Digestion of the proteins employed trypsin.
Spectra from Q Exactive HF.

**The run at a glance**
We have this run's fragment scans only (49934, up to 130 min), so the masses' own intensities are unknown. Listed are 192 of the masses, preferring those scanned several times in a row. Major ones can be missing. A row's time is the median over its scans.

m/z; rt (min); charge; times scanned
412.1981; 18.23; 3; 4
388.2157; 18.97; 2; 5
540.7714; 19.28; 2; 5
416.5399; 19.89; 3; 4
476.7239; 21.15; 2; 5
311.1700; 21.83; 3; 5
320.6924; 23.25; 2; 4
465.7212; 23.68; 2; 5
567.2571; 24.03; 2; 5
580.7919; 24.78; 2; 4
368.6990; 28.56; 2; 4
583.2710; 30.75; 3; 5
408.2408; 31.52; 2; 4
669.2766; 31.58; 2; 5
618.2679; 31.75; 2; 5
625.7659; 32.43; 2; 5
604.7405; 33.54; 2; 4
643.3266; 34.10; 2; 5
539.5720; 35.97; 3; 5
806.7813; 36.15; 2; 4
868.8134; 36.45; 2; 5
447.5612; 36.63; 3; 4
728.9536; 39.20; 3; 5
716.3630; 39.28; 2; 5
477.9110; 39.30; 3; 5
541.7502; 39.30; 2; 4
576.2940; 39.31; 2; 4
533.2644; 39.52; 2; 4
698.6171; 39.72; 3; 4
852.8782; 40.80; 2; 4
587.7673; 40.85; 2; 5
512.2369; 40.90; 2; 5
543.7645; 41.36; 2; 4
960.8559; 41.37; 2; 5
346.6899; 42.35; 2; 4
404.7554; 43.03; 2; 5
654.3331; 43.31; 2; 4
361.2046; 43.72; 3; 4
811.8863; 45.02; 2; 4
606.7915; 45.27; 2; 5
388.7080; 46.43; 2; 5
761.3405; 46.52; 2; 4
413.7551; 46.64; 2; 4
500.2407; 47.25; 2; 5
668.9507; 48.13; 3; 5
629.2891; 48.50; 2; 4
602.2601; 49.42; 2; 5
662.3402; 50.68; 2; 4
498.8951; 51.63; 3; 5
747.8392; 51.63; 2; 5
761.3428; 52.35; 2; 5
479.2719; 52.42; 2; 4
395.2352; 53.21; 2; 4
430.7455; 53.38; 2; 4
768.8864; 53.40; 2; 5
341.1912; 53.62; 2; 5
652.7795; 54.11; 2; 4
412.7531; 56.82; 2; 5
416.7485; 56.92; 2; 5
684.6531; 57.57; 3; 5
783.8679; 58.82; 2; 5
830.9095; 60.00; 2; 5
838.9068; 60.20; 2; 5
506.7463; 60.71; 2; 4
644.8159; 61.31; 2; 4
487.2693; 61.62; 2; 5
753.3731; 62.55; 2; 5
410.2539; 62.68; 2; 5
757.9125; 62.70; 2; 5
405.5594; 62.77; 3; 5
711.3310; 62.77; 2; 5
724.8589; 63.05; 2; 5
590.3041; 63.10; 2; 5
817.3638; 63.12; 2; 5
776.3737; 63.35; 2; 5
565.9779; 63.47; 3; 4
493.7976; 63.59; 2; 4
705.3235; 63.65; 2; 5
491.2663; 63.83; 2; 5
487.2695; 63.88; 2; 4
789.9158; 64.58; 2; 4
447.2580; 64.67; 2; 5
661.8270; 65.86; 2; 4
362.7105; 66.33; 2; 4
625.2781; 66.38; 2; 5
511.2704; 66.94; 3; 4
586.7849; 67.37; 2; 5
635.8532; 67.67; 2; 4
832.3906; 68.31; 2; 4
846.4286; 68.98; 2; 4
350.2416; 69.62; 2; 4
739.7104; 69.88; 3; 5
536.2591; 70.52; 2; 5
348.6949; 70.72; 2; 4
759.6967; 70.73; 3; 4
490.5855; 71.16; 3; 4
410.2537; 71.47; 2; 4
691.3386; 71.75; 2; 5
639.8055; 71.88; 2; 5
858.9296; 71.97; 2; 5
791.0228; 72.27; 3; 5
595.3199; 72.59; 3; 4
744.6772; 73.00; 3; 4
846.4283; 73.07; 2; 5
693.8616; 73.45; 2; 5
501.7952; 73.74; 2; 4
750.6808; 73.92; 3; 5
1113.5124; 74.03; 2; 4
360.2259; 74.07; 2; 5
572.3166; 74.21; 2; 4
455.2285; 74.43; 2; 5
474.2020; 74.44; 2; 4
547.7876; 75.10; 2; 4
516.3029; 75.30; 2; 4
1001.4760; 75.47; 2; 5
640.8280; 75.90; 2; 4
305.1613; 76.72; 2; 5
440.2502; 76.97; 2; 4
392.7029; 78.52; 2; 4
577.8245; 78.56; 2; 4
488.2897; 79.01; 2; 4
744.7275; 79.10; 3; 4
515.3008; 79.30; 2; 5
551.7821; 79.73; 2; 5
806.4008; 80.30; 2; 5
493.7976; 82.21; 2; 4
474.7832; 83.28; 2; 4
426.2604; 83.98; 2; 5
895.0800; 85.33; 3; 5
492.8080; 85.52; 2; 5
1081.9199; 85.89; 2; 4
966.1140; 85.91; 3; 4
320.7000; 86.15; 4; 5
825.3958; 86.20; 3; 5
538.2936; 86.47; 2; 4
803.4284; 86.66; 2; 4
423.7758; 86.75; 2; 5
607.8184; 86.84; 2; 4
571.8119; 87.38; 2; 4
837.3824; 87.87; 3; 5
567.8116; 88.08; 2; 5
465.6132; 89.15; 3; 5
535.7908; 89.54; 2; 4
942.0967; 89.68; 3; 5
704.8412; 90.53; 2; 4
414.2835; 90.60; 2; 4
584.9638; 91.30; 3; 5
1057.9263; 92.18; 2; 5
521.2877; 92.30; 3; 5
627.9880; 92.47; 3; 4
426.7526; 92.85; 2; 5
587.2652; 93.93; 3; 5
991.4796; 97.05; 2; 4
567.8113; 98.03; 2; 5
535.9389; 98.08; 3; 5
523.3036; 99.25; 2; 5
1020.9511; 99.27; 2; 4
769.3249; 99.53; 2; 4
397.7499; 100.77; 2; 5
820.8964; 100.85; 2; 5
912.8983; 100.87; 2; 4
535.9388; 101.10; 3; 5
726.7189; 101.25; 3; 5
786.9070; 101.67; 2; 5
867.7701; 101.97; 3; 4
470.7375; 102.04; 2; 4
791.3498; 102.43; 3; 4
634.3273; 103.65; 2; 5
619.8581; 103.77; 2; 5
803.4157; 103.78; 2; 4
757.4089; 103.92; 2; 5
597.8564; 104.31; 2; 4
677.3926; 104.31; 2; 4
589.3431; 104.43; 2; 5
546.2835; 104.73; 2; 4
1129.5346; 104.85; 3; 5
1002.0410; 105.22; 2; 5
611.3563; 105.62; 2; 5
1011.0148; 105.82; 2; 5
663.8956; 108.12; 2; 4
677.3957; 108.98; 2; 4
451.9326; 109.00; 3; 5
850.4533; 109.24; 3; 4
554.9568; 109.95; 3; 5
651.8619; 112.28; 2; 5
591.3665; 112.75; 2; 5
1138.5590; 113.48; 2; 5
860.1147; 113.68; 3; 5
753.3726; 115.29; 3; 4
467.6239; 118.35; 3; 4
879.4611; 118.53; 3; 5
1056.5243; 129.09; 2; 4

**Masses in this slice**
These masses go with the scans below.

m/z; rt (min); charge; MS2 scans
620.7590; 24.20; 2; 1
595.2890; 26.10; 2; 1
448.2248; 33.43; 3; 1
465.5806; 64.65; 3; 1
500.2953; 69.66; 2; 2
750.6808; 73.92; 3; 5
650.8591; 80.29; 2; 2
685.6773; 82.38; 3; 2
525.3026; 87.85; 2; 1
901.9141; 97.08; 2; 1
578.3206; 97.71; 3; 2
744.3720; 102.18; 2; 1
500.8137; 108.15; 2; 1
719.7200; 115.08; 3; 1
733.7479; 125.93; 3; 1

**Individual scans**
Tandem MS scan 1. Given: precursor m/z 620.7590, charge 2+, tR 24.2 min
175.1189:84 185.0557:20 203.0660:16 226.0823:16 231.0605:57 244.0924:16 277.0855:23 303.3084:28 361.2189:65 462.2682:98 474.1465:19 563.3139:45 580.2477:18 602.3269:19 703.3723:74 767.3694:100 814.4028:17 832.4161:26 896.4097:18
Rank 1: DDNEM(+15.99)GTTSVR (0.99)
Peak annotations:
175.1189 y1
203.0660 a2
226.0823 NE-18 internal
231.0605 b2
244.0924 NE internal
277.0855 EM(+15.99) internal
361.2189 y3
462.2682 y4
474.1465 b4
563.3139 y5
602.3269 y6-18
703.3723 y7-64
767.3694 y7
832.4161 y8-64
896.4097 y8

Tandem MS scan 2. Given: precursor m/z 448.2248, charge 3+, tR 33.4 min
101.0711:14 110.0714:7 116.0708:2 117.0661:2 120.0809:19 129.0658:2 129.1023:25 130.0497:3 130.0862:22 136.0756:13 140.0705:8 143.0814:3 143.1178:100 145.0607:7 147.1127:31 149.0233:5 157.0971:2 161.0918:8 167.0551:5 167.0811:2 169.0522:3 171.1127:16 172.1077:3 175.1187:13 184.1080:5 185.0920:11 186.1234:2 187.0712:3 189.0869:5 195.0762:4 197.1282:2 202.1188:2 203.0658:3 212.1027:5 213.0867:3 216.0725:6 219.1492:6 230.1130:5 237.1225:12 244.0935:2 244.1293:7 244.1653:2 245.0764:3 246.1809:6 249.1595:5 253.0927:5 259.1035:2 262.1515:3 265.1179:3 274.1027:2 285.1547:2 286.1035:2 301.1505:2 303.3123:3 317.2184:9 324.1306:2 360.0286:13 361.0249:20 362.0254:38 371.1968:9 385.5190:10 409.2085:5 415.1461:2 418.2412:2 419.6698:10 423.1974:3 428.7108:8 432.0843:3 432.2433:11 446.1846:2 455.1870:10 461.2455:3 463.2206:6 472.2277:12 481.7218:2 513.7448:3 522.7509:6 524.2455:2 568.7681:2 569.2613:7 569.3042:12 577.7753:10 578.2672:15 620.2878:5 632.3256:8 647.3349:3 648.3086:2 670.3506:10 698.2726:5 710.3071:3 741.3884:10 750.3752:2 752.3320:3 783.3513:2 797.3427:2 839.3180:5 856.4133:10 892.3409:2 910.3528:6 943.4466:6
Rank 1: GLQTSDATHDAVK (0.99)
Peak annotations:
101.0711 Q immonium
110.0714 H immonium
129.1023 y1-18
130.0862 y1-17
143.1178 a2
147.1127 y1
161.0918 TS-28 internal
171.1127 b2
187.0712 DA internal
189.0869 TS internal
202.1188 QT-28 internal
203.0658 SD internal
212.1027 QT-18 internal
230.1130 QT internal
246.1809 y2
253.0927 HD internal
274.1027 SDA internal
285.1547 y5^2
317.2184 y3
324.1306 HDA internal
371.1968 y7^2
423.1974 HDAV internal
428.7108 y8^2
432.2433 y4
463.2206 y9-18^2
472.2277 y9^2
513.7448 y10-18^2
522.7509 y10^2
569.3042 y5
577.7753 y11-18^2
578.2672 y11-17^2
670.3506 y6
741.3884 y7
856.4133 y8
943.4466 y9

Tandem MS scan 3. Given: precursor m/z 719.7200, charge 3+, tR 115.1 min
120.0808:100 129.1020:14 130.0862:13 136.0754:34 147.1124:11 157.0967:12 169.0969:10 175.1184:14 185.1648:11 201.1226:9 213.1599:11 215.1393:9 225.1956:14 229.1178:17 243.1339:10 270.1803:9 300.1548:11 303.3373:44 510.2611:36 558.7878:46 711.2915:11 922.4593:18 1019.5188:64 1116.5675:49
Rank 1: GVIELNVPAFPPPTYEWVK selected as M+1 (0.90)
Peak annotations:
120.0808 F immonium
129.1020 a2
130.0862 y1-17
136.0754 Y immonium
147.1124 y1
157.0967 b2
169.0969 PA internal
185.1648 VI-28 internal
213.1599 VI internal
215.1393 IE-28 internal
243.1339 IE internal
270.1803 b3
510.2611 y8^2
558.7878 y9^2
922.4593 y7
1019.5188 y8
1116.5675 y9

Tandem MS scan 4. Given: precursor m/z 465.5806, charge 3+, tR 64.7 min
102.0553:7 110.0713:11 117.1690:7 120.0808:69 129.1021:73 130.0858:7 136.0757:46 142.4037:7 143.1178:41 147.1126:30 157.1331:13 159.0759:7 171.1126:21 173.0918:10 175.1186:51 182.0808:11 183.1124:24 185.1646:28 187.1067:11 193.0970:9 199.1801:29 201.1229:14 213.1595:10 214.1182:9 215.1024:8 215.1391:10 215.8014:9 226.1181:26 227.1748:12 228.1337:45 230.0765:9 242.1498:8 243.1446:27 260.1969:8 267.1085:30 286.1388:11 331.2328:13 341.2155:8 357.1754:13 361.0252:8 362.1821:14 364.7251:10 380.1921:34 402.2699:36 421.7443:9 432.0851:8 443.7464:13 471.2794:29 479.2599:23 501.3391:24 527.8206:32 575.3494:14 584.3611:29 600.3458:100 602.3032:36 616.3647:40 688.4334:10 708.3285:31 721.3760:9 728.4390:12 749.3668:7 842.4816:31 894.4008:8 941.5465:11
Rank 1: HELVNDADVAALK (0.99)
Peak annotations:
102.0553 E immonium
110.0713 H immonium
129.1021 y1-18
130.0858 y1-17
147.1126 y1
242.1498 VAA internal
260.1969 y2
267.1085 b2
286.1388 ADV internal
331.2328 y3
357.1754 ADVA internal
362.1821 b3-18
380.1921 b3
402.2699 y4
479.2599 b4
501.3391 y5
616.3647 y6
708.3285 b6
894.4008 b8
Likely co-fragmented peptide: AGVLIVNKPQSLR, charge 3, m/z 465.62; its peaks: y1 175.1186, b3 228.1337, b4 341.2155, y5 600.3458, y6 728.4390, y7 842.4816, y8 941.5465

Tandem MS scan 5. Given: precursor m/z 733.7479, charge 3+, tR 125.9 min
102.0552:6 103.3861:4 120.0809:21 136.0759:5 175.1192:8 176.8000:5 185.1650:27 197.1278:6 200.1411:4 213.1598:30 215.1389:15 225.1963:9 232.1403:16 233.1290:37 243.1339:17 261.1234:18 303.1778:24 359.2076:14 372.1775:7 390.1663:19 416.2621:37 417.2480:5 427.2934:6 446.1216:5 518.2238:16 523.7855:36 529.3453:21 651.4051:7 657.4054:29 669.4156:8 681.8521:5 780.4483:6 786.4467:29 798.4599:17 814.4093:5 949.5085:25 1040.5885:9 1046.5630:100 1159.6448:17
Rank 1: VLLTLEELELPYEQILAGR (0.99)
Peak annotations:
102.0552 E immonium
136.0759 Y immonium
175.1192 y1
185.1650 a2
197.1278 LT-18 internal
213.1598 b2
215.1389 LT internal
232.1403 y2
233.1290 PY-28 internal
243.1339 LE internal
261.1234 PY internal
303.1778 y3
372.1775 LEE internal
390.1663 PYE internal
416.2621 y4
427.2934 b4
518.2238 PYEQ internal
523.7855 y9^2
529.3453 y5
651.4051 b6-18
657.4054 y6
669.4156 b6
780.4483 b7-18
786.4467 y7
798.4599 b7
949.5085 y8
1040.5885 b9
1046.5630 y9
1159.6448 y10

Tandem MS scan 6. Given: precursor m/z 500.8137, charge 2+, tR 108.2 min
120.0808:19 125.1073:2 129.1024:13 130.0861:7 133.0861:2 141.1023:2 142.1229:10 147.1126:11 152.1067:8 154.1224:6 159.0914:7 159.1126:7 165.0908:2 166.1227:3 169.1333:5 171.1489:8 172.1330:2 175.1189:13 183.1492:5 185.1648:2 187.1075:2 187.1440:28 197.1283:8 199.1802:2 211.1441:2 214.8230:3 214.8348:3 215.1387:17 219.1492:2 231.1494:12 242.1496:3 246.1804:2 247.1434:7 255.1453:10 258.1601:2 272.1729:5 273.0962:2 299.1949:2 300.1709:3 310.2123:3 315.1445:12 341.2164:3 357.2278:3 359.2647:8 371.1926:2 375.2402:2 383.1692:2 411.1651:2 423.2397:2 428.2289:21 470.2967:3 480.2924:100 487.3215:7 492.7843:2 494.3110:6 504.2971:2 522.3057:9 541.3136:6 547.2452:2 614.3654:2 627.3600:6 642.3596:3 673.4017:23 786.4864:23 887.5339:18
Rank 1: LTLWQLVK (0.99)
Peak annotations:
129.1024 y1-18
130.0861 y1-17
147.1126 y1
159.0914 W immonium
187.1440 a2
197.1283 b2-18
215.1387 b2
246.1804 y2
310.2123 b3-18
341.2164 QLV internal
359.2647 y3
428.2289 LWQ internal
470.2967 y4-17
487.3215 y4
541.3136 LWQL internal
614.3654 a5
642.3596 b5
673.4017 y5
786.4864 y6
887.5339 y7

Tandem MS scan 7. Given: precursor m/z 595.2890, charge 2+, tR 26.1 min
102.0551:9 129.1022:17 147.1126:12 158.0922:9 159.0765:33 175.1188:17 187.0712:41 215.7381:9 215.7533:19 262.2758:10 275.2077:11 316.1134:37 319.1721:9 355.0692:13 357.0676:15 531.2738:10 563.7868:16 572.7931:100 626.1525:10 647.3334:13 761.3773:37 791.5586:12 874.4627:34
Rank 1: DAELNAADDKK (0.95)
Peak annotations:
102.0551 E immonium
129.1022 y1-18
147.1126 y1
159.0765 a2
187.0712 b2
275.2077 y2
316.1134 b3
647.3334 y6
761.3773 y7
874.4627 y8

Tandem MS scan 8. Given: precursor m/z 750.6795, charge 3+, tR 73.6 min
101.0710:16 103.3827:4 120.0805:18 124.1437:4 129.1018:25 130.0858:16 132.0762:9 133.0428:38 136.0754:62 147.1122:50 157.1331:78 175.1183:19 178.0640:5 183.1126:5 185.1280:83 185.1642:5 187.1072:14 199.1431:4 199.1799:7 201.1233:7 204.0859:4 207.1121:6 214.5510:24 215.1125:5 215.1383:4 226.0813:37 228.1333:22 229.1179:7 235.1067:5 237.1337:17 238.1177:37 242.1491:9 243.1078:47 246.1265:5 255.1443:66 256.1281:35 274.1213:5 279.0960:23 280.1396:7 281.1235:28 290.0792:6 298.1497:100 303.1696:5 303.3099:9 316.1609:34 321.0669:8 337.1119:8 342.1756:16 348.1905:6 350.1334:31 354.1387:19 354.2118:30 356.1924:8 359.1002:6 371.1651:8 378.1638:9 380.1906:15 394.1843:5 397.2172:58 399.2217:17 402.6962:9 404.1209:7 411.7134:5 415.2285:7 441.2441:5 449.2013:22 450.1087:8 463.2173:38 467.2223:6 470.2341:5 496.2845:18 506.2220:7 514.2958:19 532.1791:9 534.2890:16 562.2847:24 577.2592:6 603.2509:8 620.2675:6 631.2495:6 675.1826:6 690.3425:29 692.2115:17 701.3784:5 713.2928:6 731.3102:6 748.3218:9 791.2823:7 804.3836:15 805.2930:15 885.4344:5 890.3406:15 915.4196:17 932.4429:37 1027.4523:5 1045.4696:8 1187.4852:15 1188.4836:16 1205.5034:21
Rank 1: none found

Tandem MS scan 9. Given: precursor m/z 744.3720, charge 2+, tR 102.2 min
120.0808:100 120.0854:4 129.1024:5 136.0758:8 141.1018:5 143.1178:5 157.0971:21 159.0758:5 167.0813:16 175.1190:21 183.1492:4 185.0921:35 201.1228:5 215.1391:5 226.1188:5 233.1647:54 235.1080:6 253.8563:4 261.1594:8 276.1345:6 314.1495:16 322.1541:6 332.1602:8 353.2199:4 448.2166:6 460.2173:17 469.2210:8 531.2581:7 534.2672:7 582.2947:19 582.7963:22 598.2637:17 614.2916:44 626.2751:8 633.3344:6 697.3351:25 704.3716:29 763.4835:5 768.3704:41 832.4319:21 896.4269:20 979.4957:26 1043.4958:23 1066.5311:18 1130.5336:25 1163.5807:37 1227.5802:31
Rank 1: FLPSFQAVEFM(+15.99)R (0.99)
Peak annotations:
120.0808 F immonium
157.0971 PS-28 internal
167.0813 PS-18 internal
175.1190 y1
185.0921 PS internal
233.1647 a2
235.1080 SF internal
261.1594 b2
276.1345 FQ internal
314.1495 PSF-18 internal
322.1541 y2
332.1602 PSF internal
460.2173 PSFQ internal
469.2210 y3
531.2581 PSFQA internal
534.2672 y4-64
582.2947 y10-64^2
582.7963 y10-64^2 13C
598.2637 y4
614.2916 y10^2
633.3344 y5-64
697.3351 y5
704.3716 y6-64
768.3704 y6
832.4319 y7-64
896.4269 y7
979.4957 y8-64
1043.4958 y8
1066.5311 y9-64
1130.5336 y9
1163.5807 y10-64
1227.5802 y10

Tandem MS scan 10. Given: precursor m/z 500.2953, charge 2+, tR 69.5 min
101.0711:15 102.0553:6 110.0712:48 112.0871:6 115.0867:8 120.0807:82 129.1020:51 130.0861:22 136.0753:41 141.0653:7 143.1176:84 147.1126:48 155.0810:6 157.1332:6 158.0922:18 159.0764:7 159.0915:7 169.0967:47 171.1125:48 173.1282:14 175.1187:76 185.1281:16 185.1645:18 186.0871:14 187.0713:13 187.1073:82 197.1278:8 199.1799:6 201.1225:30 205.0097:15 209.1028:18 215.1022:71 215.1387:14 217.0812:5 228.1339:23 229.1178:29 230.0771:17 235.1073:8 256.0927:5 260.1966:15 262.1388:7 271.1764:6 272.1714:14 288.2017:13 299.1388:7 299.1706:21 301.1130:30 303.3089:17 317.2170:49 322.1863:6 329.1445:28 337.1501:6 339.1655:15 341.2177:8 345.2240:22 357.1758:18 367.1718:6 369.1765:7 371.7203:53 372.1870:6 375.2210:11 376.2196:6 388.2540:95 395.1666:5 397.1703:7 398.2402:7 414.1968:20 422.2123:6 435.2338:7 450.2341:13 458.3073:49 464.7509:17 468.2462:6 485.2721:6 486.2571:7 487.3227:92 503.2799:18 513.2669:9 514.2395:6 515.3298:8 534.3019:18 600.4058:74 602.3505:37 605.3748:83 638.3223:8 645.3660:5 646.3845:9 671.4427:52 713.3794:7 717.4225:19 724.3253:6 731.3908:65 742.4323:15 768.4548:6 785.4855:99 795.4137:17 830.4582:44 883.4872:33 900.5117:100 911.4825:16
Rank 1: VDNALVAGLK (0.99)
Peak annotations:
129.1020 y1-18
130.0861 y1-17
147.1126 y1
187.1073 a2
215.1022 b2
228.1339 VAG internal
260.1966 y2
299.1706 NAL internal
301.1130 DNA internal
317.2170 y3
329.1445 b3
341.2177 LVAG internal
388.2540 y4
398.2402 NALV internal
414.1968 DNAL internal
485.2721 a5
487.3227 y5
513.2669 b5
600.4058 y6
671.4427 y7
768.4548 y8-17
785.4855 y8
883.4872 y9-17
900.5117 y9

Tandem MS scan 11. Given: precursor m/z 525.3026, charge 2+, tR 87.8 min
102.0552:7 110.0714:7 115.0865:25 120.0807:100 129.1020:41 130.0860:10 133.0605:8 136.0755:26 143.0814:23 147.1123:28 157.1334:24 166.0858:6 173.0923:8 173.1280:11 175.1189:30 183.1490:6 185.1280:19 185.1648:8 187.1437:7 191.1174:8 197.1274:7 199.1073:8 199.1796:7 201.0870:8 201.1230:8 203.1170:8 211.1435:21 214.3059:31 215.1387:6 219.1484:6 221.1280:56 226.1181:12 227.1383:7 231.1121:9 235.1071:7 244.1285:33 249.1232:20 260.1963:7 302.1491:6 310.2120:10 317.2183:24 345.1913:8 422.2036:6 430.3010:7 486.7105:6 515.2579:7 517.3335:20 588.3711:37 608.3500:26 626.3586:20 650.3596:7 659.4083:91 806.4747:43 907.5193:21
Rank 1: AATFAASLGLK (0.99)
Peak annotations:
115.0865 a2
120.0807 F immonium
129.1020 y1-18
130.0860 y1-17
143.0814 b2
147.1123 y1
173.0923 AT internal
173.1280 SL-28 internal
201.1230 SL internal
221.1280 TF-28 internal
226.1181 b3-18
231.1121 TF-18 internal
244.1285 b3
249.1232 TF internal
260.1963 y2
317.2183 y3
430.3010 y4
515.2579 b6-18
517.3335 y5
588.3711 y6
659.4083 y7
806.4747 y8
907.5193 y9

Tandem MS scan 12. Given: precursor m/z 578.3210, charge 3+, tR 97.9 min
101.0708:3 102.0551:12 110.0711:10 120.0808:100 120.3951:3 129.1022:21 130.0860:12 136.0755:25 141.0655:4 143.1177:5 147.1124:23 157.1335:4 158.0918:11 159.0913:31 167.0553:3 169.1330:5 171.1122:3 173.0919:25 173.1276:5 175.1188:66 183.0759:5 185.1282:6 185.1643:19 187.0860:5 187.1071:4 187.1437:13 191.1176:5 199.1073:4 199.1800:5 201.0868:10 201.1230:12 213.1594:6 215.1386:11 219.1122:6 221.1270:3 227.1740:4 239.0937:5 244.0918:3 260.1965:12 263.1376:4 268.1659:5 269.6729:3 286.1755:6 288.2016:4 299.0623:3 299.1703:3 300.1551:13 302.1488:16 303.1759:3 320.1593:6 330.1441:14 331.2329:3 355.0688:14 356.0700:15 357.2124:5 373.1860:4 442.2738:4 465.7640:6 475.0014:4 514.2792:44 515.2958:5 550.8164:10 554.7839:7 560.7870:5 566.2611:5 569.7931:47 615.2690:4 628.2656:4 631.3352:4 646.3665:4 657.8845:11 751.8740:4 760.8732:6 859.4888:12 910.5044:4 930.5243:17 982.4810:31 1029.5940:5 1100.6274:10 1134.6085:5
Rank 1: EAFATIAVAADKVDALK (0.99)
Peak annotations:
102.0551 a1
120.0808 F immonium
129.1022 y1-18
130.0860 y1-17
147.1124 y1
173.0919 a2
183.0759 b2-18
201.0868 b2
260.1965 y2
268.1659 ATI-18 internal
286.1755 ATI internal
300.1551 DAL internal
320.1593 a3
330.1441 b3-18
331.2329 y3
357.2124 ATIA internal
465.7640 y9^2
515.2958 y10^2
550.8164 y11^2
657.8845 y13^2
859.4888 y8
930.5243 y9
1029.5940 y10
1100.6274 y11

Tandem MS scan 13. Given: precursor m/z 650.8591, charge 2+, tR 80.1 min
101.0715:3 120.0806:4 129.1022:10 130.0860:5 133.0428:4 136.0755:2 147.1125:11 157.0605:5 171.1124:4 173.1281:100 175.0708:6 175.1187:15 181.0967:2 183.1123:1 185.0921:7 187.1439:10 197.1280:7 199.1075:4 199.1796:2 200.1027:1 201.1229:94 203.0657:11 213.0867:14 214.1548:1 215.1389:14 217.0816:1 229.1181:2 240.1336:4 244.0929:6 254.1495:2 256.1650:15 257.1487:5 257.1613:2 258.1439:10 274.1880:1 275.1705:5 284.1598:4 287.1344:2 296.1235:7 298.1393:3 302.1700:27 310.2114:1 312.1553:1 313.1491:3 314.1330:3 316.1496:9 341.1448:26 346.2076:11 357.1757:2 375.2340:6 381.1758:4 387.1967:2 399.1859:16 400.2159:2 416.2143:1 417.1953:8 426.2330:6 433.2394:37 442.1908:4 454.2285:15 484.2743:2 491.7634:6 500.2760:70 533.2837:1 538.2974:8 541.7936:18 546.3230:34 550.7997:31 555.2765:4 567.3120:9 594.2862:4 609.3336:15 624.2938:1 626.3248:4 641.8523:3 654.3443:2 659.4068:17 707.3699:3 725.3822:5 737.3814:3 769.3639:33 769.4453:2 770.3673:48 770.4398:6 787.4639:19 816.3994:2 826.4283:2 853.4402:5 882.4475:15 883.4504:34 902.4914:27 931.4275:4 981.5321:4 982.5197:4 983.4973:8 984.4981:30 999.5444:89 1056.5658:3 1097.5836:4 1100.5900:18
Rank 1: SLTPDQILSAQK (0.99)
Peak annotations:
101.0715 Q immonium
129.1022 y1-18
130.0860 y1-17
147.1125 y1
171.1124 TP-28 internal
173.1281 a2
181.0967 TP-18 internal
183.1123 b2-18
185.0921 PD-28 internal
187.1439 LT-28 internal
197.1280 LT-18 internal
199.1075 TP internal
200.1027 AQ internal
201.1229 b2
213.0867 PD internal
215.1389 LT internal
244.0929 DQ internal
257.1613 y2-18
258.1439 y2-17
275.1705 y2
284.1598 b3-18
287.1344 SAQ internal
296.1235 TPD-18 internal
302.1700 b3
314.1330 TPD internal
341.1448 PDQ internal
346.2076 y3
357.1757 DQI internal
400.2159 LSAQ internal
416.2143 y4-17
433.2394 y4
442.1908 TPDQ internal
454.2285 PDQI internal
491.7634 y9-17^2
500.2760 y9^2
541.7936 y10-18^2
546.3230 y5
550.7997 y10^2
567.3120 PDQIL internal
624.2938 b6-18
641.8523 prec-18^2
654.3443 PDQILS internal
659.4068 y6
737.3814 b7-18
770.4398 y7-17
787.4639 y7
902.4914 y8
981.5321 y9-18
982.5197 y9-17
999.5444 y9
1100.5900 y10

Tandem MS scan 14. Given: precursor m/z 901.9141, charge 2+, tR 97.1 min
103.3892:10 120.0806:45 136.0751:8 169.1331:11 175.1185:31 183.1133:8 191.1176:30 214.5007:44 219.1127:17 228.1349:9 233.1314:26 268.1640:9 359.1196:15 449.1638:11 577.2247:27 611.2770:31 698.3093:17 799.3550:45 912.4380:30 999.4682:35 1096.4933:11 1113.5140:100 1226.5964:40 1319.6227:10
Rank 1: AFDDQINSLTSSFSDR (0.99)
Peak annotations:
120.0806 F immonium
175.1185 y1
191.1176 a2
219.1127 b2
228.1349 IN internal
359.1196 DDQ internal
449.1638 b4
577.2247 b5
611.2770 y5
698.3093 y6
799.3550 y7
912.4380 y8
999.4682 y9
1096.4933 y10-17
1113.5140 y10
1226.5964 y11

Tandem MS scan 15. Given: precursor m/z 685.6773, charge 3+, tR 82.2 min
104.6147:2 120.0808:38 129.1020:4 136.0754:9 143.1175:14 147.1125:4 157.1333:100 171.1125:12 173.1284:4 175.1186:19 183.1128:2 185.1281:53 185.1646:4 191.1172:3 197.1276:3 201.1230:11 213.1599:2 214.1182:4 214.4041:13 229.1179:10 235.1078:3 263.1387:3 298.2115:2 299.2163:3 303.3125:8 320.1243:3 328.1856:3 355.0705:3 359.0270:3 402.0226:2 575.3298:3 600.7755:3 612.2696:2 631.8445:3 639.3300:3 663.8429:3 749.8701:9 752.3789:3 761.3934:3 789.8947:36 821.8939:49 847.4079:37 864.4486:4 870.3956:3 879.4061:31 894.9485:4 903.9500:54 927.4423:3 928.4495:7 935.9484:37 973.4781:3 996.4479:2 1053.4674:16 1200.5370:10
Rank 1: AILDGSGDREISTTM(+15.99)AFVR (0.90)
Peak annotations:
120.0808 F immonium
157.1333 a2
173.1284 IS-28 internal
175.1186 y1
183.1128 IS-18 internal
185.1281 b2
201.1230 IS internal
229.1179 LD internal
298.2115 b3
320.1243 TM(+15.99)A internal
575.3298 y5-64
631.8445 y11-64^2
639.3300 y5
663.8429 y11^2
749.8701 y13^2
789.8947 y15-64^2
821.8939 y15^2
847.4079 y16-64^2
864.4486 y8-64
870.3956 y16-18^2
879.4061 y16^2
903.9500 y17-64^2
927.4423 y17-17^2
928.4495 y8
935.9484 y17^2

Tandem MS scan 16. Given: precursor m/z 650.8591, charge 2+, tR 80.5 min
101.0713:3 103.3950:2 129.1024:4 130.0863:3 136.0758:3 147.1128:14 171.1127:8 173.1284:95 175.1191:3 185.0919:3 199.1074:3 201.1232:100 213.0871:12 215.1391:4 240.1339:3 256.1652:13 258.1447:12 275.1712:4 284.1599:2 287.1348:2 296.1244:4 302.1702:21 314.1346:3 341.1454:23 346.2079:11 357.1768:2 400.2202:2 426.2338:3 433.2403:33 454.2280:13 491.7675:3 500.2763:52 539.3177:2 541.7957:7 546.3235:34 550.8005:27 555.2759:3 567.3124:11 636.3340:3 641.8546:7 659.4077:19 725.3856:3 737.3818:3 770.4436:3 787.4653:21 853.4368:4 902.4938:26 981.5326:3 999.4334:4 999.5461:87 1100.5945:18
Same precursor as scan 13 and at about the same time. Shared peaks include scan 13's y5, y6, y7, y8, y9, y9^2, y10 and y10^2.
Rank 1: SLTPDQILSAQK (0.99)
Peak annotations:
101.0713 Q immonium
129.1024 y1-18
130.0863 y1-17
147.1128 y1
171.1127 TP-28 internal
173.1284 a2
185.0919 PD-28 internal
199.1074 TP internal
201.1232 b2
213.0871 PD internal
215.1391 LT internal
258.1447 y2-17
275.1712 y2
284.1599 b3-18
287.1348 SAQ internal
296.1244 TPD-18 internal
302.1702 b3
314.1346 TPD internal
341.1454 PDQ internal
346.2079 y3
357.1768 DQI internal
400.2202 LSAQ internal
433.2403 y4
454.2280 PDQI internal
491.7675 y9-17^2
500.2763 y9^2
541.7957 y10-18^2
546.3235 y5
550.8005 y10^2
567.3124 PDQIL internal
641.8546 prec-18^2
659.4077 y6
737.3818 b7-18
770.4436 y7-17
787.4653 y7
902.4938 y8
981.5326 y9-18
999.5461 y9
1100.5945 y10

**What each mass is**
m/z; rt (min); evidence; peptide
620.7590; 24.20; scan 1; DDNEM(+15.99)GTTSVR
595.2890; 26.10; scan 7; DAELNAADDKK
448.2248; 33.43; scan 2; GLQTSDATHDAVK
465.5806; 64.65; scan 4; HELVNDADVAALK
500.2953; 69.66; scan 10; VDNALVAGLK
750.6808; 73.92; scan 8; unassigned
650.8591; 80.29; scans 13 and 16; SLTPDQILSAQK
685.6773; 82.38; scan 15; AILDGSGDREISTTM(+15.99)AFVR
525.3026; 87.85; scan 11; AATFAASLGLK
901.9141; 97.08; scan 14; AFDDQINSLTSSFSDR
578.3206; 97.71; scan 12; EAFATIAVAADKVDALK
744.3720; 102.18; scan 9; FLPSFQAVEFM(+15.99)R
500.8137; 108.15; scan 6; LTLWQLVK
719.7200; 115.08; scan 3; GVIELNVPAFPPPTYEWVK selected as M+1
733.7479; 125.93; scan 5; VLLTLEELELPYEQILAGR